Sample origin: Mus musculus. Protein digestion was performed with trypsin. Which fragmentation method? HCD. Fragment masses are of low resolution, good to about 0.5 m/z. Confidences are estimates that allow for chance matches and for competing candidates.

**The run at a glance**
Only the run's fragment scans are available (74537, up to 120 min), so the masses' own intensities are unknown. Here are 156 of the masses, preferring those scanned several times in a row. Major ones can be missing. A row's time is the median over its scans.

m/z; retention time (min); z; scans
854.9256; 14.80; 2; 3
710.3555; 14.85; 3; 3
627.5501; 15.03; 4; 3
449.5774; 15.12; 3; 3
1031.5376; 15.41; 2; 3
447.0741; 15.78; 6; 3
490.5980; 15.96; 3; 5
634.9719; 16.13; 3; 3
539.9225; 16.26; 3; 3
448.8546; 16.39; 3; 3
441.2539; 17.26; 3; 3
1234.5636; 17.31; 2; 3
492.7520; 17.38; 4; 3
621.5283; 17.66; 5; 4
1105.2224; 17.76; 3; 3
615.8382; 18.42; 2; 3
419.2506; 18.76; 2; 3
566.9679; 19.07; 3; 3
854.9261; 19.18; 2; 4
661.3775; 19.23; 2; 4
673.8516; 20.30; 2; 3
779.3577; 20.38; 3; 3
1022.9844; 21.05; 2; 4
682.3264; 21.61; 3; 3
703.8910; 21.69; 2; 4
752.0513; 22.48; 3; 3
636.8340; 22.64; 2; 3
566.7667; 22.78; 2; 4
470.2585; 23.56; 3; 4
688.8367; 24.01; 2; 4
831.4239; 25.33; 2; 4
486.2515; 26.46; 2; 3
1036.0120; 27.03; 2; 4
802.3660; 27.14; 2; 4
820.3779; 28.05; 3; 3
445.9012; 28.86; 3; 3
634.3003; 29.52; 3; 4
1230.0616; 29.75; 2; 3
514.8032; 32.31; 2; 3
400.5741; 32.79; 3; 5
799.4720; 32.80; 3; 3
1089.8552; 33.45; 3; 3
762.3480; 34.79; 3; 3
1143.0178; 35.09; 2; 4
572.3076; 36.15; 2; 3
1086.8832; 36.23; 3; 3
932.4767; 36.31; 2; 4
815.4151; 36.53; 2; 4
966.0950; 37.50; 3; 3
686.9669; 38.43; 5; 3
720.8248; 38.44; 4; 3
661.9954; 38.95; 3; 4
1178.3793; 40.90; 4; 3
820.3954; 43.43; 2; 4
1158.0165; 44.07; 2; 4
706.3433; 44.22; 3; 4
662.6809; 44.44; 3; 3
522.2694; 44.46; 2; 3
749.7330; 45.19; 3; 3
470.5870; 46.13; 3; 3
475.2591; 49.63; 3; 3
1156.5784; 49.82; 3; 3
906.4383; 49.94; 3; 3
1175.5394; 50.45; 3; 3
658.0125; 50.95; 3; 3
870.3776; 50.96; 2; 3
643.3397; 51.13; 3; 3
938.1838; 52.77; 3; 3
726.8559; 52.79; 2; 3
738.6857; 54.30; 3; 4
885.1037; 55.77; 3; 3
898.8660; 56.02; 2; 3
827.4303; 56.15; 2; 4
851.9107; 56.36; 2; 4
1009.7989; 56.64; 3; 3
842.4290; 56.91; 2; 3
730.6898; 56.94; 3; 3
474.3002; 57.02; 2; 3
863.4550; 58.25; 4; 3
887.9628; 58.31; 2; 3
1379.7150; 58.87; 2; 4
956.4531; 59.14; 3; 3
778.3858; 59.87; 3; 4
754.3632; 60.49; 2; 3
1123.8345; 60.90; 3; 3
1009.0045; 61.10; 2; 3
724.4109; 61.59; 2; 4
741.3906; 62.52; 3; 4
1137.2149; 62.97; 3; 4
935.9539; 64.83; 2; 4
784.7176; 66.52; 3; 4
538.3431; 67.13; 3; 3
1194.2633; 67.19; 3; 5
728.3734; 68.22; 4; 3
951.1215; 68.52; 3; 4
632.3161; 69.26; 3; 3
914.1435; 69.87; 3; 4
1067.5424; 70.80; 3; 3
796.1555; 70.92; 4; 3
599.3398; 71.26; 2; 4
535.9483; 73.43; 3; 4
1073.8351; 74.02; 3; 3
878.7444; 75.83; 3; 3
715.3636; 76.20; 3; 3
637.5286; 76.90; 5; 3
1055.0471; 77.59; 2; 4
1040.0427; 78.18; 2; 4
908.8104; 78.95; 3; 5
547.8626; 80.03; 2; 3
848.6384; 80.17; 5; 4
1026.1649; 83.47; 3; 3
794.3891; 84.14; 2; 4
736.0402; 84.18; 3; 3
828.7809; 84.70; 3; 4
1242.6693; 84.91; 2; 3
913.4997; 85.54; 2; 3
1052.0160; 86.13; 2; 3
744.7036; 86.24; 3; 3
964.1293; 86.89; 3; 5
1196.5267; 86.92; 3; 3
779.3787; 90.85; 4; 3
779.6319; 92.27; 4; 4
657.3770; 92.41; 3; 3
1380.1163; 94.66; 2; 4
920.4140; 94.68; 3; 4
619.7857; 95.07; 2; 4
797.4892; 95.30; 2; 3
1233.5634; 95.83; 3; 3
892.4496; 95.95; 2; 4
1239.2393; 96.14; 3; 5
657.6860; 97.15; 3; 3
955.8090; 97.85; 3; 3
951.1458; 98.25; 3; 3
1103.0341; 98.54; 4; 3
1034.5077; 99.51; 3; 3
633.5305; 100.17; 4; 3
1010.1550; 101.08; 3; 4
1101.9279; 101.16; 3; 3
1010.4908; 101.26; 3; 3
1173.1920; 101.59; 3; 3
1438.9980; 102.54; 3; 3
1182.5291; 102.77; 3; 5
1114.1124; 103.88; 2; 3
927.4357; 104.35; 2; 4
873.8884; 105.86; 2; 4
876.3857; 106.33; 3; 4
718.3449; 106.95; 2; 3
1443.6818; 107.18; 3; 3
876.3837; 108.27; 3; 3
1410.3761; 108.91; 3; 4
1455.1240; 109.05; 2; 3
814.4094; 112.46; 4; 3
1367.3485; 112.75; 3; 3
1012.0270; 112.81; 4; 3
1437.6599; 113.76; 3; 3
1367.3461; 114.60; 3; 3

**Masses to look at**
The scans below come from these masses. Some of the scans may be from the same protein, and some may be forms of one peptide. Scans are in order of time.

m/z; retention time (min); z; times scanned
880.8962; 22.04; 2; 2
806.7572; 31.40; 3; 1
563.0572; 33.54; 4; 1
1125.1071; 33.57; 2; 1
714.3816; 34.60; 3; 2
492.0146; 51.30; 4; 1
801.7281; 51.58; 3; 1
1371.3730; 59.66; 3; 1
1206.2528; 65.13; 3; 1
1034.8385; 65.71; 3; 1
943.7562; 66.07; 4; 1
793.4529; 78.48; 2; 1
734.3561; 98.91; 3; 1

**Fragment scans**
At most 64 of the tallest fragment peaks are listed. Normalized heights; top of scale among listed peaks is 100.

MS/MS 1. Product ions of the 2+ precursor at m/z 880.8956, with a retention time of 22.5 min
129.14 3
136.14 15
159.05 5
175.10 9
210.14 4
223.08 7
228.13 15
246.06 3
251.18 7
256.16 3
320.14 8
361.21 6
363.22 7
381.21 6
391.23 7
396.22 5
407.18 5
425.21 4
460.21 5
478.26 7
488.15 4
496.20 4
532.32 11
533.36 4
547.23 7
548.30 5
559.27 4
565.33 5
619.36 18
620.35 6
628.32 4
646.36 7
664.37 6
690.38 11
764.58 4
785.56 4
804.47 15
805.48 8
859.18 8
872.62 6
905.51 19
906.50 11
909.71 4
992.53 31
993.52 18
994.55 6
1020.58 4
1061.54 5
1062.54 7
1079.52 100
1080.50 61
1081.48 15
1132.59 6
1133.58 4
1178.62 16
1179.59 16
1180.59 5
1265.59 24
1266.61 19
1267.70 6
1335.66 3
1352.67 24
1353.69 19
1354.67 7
Interpreted peaks: imm Y (136.14), y1 (175.10), b3-H2O (228.13), b3 (246.06), y2 (361.21), a4 (381.21), b4-H2O (391.23), b5-H2O (478.26), b5 (496.20), y4 (532.32), y4 13C (533.36), b6-H2O (565.33), y5 (619.36), y5 13C (620.35), b7-H2O (664.37), y6 (690.38), y7 (804.47), y7 13C (805.48), y8 (905.51), y8 13C (906.50), y9 (992.53), y9 13C (993.52), y10-H2O (1061.54), y10-NH3 (1062.54), y10 (1079.52), y10 13C (1080.50), y11 (1178.62), y12 (1265.59), y12 13C (1266.61), y13-NH3 (1335.66), y13 (1352.67), y13 13C (1353.69)
Suggested sequence: ASSYSSVSSTNASGNWR
Confidence in the match: 99%
Lower-ranked matches: none found

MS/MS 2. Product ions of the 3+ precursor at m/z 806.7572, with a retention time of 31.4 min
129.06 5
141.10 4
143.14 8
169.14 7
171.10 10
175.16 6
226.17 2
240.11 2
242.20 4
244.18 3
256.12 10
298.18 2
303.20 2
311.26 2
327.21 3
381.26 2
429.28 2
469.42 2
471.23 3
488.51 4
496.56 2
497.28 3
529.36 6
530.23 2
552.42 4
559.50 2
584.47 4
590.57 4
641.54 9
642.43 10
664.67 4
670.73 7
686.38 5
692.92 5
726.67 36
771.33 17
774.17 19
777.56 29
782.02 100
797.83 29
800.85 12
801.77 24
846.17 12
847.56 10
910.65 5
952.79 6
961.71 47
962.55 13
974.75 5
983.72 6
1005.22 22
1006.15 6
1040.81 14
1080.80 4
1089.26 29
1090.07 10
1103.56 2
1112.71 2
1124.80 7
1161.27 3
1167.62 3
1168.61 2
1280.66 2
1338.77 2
Interpreted peaks: y1-H2O (129.06), a2 (143.14), b2 (171.10), b3 (242.20), y2 (303.20), b6 (497.28), y4 (529.36), y4 13C (530.23), y10(2+) (584.47), y11(2+) or y18(3+) (641.54), y5 (642.43), y21(3+) (726.67), y15-H2O(2+) or y23-H2O(3+) (782.02), prec-H2O(3+) (800.85), y16(2+) (847.56), y18(2+) (961.71), y19(2+) (1005.22), y20(2+) (1040.81), y21(2+) (1089.26), y22(2+) (1124.80), y10 (1167.62), y10 13C (1168.61), y12 (1338.77)
Suggested sequence: GIAPASPMLGNAGNPNKADIPERK
Confidence in the match: 99%
Lower-ranked matches: none found

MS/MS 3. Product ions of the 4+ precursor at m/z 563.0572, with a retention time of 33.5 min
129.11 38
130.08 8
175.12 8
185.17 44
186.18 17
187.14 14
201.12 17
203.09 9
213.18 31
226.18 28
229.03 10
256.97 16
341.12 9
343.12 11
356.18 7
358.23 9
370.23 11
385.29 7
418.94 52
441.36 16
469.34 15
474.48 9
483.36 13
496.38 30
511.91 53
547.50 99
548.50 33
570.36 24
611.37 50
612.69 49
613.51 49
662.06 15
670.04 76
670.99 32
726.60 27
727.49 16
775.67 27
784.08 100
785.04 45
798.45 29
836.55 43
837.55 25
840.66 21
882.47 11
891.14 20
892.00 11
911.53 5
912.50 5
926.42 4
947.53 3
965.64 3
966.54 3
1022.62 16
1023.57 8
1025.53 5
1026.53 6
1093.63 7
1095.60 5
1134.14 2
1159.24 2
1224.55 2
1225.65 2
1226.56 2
Interpreted peaks: y1-H2O (129.11), a2 (185.17), y3(2+) (201.12), b2 (213.18), y2-H2O (226.18), b4 (341.12), y6(2+) (370.23), y7(2+) (418.94), b5 (469.34), y8(2+) (483.36), y4-H2O (496.38), y9(2+) (511.91), y10(2+) (547.50), b6 (570.36), y5 (611.37), y11(2+) (612.69), y12(2+) (670.04), y13(2+) (726.60), y14(2+) (784.08), b8 (798.45), y7 (836.55), y7 13C (837.55), y15(2+) (840.66), y16-NH3(2+) or y16-H2O(2+) (882.47), y16(2+) (891.14), b9 (911.53), y8-H2O (947.53), y8 (965.64), y9 (1022.62), y9 13C (1023.57), b10 (1025.53), y10 (1093.63), y11 (1224.55)
Suggested sequence: VLAGQTLDINMAGEPKPNRPK
Confidence in the match: 99%
Lower-ranked matches: none found

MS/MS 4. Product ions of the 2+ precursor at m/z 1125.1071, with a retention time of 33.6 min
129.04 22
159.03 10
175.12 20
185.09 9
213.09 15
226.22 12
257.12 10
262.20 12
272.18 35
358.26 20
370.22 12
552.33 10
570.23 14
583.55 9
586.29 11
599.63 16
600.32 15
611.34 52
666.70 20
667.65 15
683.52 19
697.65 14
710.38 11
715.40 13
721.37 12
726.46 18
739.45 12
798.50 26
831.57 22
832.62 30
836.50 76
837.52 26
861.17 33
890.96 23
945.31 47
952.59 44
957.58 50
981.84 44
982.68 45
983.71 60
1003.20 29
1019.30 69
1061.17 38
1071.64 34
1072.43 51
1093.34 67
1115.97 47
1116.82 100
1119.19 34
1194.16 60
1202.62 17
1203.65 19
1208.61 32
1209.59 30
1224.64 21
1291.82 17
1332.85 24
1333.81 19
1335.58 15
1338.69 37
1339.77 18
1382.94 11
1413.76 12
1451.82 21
Same neutral mass as scan 3, in a different charge state and at about the same time. Recurring here: that scan's b2, b6, b8, y5, y7, y11, y13(2+) and y16(2+).
Interpreted peaks: y1-H2O (129.04), a2 (185.09), b2 (213.09), y2-H2O (226.22), b6-H2O (552.33), b6 (570.23), y5 (611.34), b7 (683.52), y6-H2O (721.37), y13(2+) (726.46), y6 (739.45), b8 (798.50), y15-H2O(2+) (831.57), y7 (836.50), y7 13C (837.52), y16(2+) (890.96), y18(2+) (983.71), y19(2+) (1019.30), prec-H2O(2+) (1115.97), y11 (1224.64), y12 (1338.69), y12 13C (1339.77), b14 (1413.76), y13 (1451.82)
Suggested sequence: VLAGQTLDINMAGEPKPNRPK
Confidence in the match: 99%
Lower-ranked matches: none found

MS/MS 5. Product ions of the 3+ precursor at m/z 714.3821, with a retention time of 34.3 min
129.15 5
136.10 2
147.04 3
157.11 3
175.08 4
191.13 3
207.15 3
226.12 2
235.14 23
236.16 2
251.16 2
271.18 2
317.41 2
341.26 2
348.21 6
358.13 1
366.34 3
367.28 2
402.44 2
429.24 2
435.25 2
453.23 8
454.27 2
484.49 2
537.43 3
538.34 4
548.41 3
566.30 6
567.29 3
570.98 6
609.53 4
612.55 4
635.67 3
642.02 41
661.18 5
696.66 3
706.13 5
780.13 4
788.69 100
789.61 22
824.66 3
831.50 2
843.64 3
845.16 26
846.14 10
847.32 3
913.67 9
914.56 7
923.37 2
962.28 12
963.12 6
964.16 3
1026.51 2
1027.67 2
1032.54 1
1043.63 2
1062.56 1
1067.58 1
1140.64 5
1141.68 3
Interpreted peaks: y1-H2O (157.11), y1 (175.08), a2 (191.13), b4 (453.23), b4 13C (454.27), b5 (566.30), b5 13C (567.29), y19(3+) (642.02), y13(2+) (661.18), y16(2+) (788.69), y17(2+) (845.16), y18(2+) (913.67), y19(2+) (962.28), y11 (1067.58)
Suggested sequence: SMPHLPGTPRPASSLPPGSVR
Confidence in the match: 90%
Lower-ranked matches: none found

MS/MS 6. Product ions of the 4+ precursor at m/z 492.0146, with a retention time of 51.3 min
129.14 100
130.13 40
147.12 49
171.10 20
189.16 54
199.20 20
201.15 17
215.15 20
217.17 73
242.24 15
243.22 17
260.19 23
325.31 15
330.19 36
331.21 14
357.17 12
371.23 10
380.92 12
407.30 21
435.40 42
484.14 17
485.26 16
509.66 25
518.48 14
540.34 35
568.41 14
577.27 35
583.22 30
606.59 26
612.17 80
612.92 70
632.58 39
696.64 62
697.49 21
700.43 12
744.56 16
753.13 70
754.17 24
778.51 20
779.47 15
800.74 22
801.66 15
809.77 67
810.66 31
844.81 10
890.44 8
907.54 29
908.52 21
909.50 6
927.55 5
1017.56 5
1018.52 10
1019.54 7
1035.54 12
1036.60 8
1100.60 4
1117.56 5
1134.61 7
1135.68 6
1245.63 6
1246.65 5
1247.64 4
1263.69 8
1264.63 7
Interpreted peaks: y1-H2O (129.14), y1 (147.12), b2-H2O (201.15), y2-H2O (242.24), y2-NH3 (243.22), y2 (260.19), y5(2+) (325.31), b3-H2O (330.19), y3 (407.30), y8(2+) (518.48), y13(3+) (540.34), y14(3+) (583.22), y15(3+) (612.17), y10(2+) (632.58), y11(2+) (696.64), y12(2+) (753.13), y6 (778.51), y13(2+) (809.77), y7-NH3 (890.44), y7 (907.54), y7 13C (908.52), y8-H2O (1017.56), y8-NH3 (1018.52), y8-NH3 13C (1019.54), y8 (1035.54), y8 13C (1036.60), y9-NH3 (1117.56), y9 (1134.61), y9 13C (1135.68), y10-H2O (1245.63), y10 (1263.69), y10 13C (1264.63)
Suggested sequence: MSELLKEVQEENKFLK
Confidence in the match: 99%
Lower-ranked matches: none found

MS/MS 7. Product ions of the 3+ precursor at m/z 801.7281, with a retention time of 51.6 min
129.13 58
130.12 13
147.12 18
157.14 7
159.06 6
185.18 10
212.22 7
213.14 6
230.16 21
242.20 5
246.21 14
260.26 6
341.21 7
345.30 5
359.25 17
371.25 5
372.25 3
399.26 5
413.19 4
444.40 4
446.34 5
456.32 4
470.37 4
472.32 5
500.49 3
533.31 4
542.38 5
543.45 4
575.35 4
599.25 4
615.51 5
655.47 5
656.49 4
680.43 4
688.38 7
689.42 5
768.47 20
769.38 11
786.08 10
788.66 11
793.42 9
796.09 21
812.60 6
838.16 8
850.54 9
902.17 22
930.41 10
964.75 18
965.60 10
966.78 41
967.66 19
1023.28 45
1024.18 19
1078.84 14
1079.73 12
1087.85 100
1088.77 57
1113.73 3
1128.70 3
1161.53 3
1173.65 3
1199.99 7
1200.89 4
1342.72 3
Interpreted peaks: y1-H2O (129.13), y1 (147.12), b2-H2O (212.22), b2 (230.16), y2 (246.21), y3 (345.30), b3 (359.25), b4 (472.32), y5 (533.31), y6 (680.43), y19(3+) (768.47), y13(2+) (788.66), prec-H2O(3+) (796.09), y14(2+) (838.16), y15(2+) (902.17), b16(2+) (964.75), y16(2+) (966.78), y17(2+) (1023.28), y18(2+) (1087.85), y10 (1128.70)
Suggested sequence: TKEIEQVYRQDCETFGMVVK
Confidence in the match: 99%
Lower-ranked matches: none found

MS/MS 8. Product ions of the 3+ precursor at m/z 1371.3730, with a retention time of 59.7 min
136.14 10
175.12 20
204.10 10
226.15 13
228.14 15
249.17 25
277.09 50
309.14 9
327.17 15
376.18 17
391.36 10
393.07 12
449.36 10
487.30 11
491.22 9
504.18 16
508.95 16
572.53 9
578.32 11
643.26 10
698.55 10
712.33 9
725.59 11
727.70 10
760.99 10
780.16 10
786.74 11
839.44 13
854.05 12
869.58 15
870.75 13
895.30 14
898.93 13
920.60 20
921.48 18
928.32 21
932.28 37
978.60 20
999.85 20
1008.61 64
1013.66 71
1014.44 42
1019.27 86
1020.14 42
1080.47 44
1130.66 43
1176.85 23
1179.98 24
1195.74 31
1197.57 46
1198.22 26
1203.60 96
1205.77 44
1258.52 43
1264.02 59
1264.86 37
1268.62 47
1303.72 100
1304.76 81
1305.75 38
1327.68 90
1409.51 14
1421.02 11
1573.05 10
Interpreted peaks: imm Y (136.14), a2 (249.17), b2 (277.09), b3 (376.18), b4-NH3 (487.30), b4 or y5-NH3 (504.18), y6 (578.32), b6-NH3 (712.33), y9 (920.60), y19(2+) (999.85), y11 (1130.66), y34(3+) (1203.60), b22(2+) (1205.77), y12 (1258.52), y24(2+) (1264.02), y27(2+) (1421.02)
Suggested sequence: IYVQPQTPQSQMALPSSEKQPASQVEQPIITQGSSVTK with an M+1 precursor
Confidence in the match: 85%
Lower-ranked matches: none found

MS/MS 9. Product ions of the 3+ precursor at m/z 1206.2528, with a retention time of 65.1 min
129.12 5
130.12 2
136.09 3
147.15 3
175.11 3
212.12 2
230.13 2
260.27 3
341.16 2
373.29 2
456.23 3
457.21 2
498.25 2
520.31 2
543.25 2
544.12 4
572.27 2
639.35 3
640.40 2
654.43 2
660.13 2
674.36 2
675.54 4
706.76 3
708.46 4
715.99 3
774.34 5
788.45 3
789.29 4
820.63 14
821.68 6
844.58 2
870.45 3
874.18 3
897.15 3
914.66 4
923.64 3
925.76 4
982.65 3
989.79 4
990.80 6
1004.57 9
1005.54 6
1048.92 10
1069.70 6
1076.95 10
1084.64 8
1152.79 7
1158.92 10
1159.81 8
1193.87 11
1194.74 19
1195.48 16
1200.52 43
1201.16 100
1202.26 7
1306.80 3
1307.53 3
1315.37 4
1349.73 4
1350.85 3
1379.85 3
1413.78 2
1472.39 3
Interpreted peaks: y1-H2O (129.12), y1 (147.15), b2 (230.13), y2 (260.27), y3 (373.29), b4-H2O (456.23), y4 (520.31), b5-NH3 (544.12), b6 (674.36), y11(2+) (675.54), b15(2+) (820.63), y15(2+) (925.76), b18-H2O(2+) (1004.57), y27(3+) (1048.92), y20(2+) (1193.87), prec-H2O(3+) (1200.52), y22(2+) (1315.37), y11 (1349.73), y11 13C (1350.85), y23(2+) (1379.85), y25(2+) (1472.39)
Suggested sequence: QTEDSLANEQDHLASKEEELKDVQNMNFLLK
Confidence in the match: 90%
Lower-ranked matches: none found

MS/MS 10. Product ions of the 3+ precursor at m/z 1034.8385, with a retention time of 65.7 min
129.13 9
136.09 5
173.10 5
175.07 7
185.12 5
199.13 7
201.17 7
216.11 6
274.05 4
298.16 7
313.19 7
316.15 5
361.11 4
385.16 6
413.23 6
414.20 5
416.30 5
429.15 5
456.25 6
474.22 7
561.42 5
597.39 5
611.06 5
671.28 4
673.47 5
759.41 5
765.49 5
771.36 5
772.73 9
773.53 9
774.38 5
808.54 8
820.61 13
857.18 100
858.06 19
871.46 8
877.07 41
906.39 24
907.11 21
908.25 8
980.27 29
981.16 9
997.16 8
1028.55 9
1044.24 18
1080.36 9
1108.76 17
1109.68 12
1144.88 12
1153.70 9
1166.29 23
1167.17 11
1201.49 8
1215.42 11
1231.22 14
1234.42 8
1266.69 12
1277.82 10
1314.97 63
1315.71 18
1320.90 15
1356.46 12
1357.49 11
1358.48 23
Interpreted peaks: a2 (173.10), y1 (175.07), b2 (201.17), b3-H2O (298.16), b3 (316.15), b5-H2O (456.25), b5 (474.22), y10(2+) (561.42), y11(2+) (611.06), b8 (771.36), y14(2+) (772.73), y15(2+) (808.54), y7 (820.61), y16(2+) (857.18), y24(3+) (877.07), y17(2+) (906.39), y18(2+) (980.27), prec-H2O(3+) (1028.55), y19(2+) (1044.24), y20(2+) (1108.76), y21(2+) (1166.29), y24(2+) (1314.97), y25(2+) (1358.48)
Suggested sequence: LSDASPAEDEQFVPAPLNVAETSSSVRER with an M+1 precursor
Confidence in the match: 40%
Lower-ranked matches: LSDASPAEDEQ[Deamidated]FVPAPLNVAETSSSVRER - 30%; LSDASPAEDEQFVPAPLN[Deamidated]VAETSSSVRER - 15%

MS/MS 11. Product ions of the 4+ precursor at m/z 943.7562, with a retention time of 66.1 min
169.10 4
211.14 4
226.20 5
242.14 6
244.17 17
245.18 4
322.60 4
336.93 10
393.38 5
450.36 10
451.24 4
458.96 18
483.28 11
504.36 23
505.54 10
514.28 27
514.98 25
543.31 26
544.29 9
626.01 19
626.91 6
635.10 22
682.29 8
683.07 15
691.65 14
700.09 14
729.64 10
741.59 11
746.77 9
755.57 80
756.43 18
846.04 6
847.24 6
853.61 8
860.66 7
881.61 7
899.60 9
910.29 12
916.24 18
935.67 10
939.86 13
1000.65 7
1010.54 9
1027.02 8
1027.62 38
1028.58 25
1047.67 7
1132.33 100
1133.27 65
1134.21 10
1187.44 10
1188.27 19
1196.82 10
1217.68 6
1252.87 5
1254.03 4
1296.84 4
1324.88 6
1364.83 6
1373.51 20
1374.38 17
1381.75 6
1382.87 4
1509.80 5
Interpreted peaks: y2 (244.17), b6(2+) (336.93), b7(2+) (393.38), b8(2+) (450.36), b4 (504.36), b4 13C (505.54), b9(2+) (514.28), y5 (543.31), y5 13C (544.29), b12(2+) (635.10), b13(2+) (691.65), b14(2+) (755.57), y15(2+) (846.04), y8 (853.61), b16(2+) (860.66), b8-H2O (881.61), b8 (899.60), y25(3+) (916.24), b9-NH3 (1010.54), y18(2+) (1027.02), b9 (1027.62), b9 13C (1028.58), y20(2+) (1132.33), b22(2+) (1196.82), y11 (1217.68), y22(2+) (1252.87), y24(2+) (1324.88), y25(2+) (1373.51), b13 (1381.75), b13 13C (1382.87), b14 (1509.80)
Suggested sequence: RPLHPALNQPGSLQPLSFQNPVYHLNNPVPAMPK
Confidence in the match: 98%
Lower-ranked matches: none found

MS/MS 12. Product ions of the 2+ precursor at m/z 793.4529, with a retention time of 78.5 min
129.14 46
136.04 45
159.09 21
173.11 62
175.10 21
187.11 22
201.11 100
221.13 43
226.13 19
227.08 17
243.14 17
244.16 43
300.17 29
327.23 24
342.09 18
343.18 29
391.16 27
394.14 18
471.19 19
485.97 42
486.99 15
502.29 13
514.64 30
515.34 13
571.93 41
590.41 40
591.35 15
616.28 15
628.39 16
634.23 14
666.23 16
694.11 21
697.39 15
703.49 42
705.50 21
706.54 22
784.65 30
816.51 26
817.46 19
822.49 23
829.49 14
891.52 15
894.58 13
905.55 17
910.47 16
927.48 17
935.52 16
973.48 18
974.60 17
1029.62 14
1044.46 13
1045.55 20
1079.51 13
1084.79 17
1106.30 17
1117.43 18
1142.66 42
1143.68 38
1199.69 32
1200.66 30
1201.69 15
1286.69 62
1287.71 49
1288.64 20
Interpreted peaks: y1-H2O (129.14), a2 (173.11), b2 (201.11), y2-H2O (226.13), y2 (244.16), b3 (300.17), y3 (391.16), y4-NH3 (502.29), y10(2+) (571.93), y5 (590.41), y5 13C (591.35), y6 (703.49), prec-H2O(2+) (784.65), y7 (816.51), y8-NH3 (927.48), y9 (1045.55), y10 (1142.66), y10 13C (1143.68), y11 (1199.69), y11 13C (1200.66), y12 (1286.69), y12 13C (1287.71)
Suggested sequence: SLVSGPTQILAQFPK
Confidence in the match: 99%
Lower-ranked matches: none found

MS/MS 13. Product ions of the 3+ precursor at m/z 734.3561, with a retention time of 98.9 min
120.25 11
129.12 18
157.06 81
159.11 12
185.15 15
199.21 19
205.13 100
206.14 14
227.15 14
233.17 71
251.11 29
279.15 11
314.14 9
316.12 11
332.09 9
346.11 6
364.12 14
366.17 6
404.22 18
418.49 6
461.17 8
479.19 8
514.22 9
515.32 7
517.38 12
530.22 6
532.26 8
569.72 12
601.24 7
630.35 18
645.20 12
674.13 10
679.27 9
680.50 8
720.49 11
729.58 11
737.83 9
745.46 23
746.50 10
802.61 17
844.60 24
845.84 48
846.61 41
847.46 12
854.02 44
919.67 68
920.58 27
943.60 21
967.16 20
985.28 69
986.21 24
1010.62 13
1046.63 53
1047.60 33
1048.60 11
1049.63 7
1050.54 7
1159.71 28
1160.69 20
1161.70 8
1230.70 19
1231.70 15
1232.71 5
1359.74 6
Interpreted peaks: imm F (120.25), y1-H2O (129.12), a2 (205.13), b2 (233.17), b3-H2O (346.11), b3 (364.12), y3 (404.22), y4 (517.38), y5 (630.35), b12(2+) (679.27), y13(2+) (737.83), y6 (745.46), y6 13C (746.50), y14(2+) (802.61), y7 (844.60), y15(2+) (845.84), y16(2+) (919.67), y8 (943.60), y17(2+) (985.28), y9 (1046.63), y9 13C (1047.60), y18(2+) (1050.54), y10 (1159.71), y10 13C (1160.69), y11 (1230.70), y11 13C (1231.70), y12 (1359.74)
Suggested sequence: TMMFSEDEALCVVDLLKEK
Confidence in the match: 99%
Lower-ranked matches: none found

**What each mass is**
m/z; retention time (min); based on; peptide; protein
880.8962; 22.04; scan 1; ASSYSSVSSTNASGNWR; Frmd4b
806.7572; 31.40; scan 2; GIAPASPMLGNAGNPNKADIPERK; Mark3
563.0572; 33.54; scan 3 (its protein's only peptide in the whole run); VLAGQTLDINMAGEPKPNRPK; Raly (rests on one peptide)
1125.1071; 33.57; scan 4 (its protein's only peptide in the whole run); VLAGQTLDINMAGEPKPNRPK; Raly (rests on one peptide)
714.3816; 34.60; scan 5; SMPHLPGTPRPASSLPPGSVR; Map7
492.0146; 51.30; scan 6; MSELLKEVQEENKFLK; Ktn1
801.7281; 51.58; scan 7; TKEIEQVYRQDCETFGMVVK; Pphln1
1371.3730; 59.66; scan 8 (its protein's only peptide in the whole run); IYVQPQTPQSQMALPSSEKQPASQVEQPIITQGSSVTK with an M+1 precursor; Emsy (rests on one peptide)
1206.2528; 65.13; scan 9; QTEDSLANEQDHLASKEEELKDVQNMNFLLK; Ktn1
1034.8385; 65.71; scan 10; LSDASPAEDEQFVPAPLNVAETSSSVRER with an M+1 precursor (modification uncertain); Ktn1
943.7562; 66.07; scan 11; RPLHPALNQPGSLQPLSFQNPVYHLNNPVPAMPK; Rasal2
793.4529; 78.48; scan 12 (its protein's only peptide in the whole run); SLVSGPTQILAQFPK; Emsy (rests on one peptide)
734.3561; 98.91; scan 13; TMMFSEDEALCVVDLLKEK; Ktn1

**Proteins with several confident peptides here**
- Scans 6, 9, 10 and 13: 4 peptides of Kinectin (Ktn1, Q61595). These scans cover residues 86-114, 296-314, 621-651 and 939-954 of its 1327 residues.
- Scans 8 and 12: 2 peptides of BRCA2-interacting transcriptional repressor EMSY (Emsy, Q8BMB0). These scans cover residues 352-366 and 1017-1054 of its 1264 residues.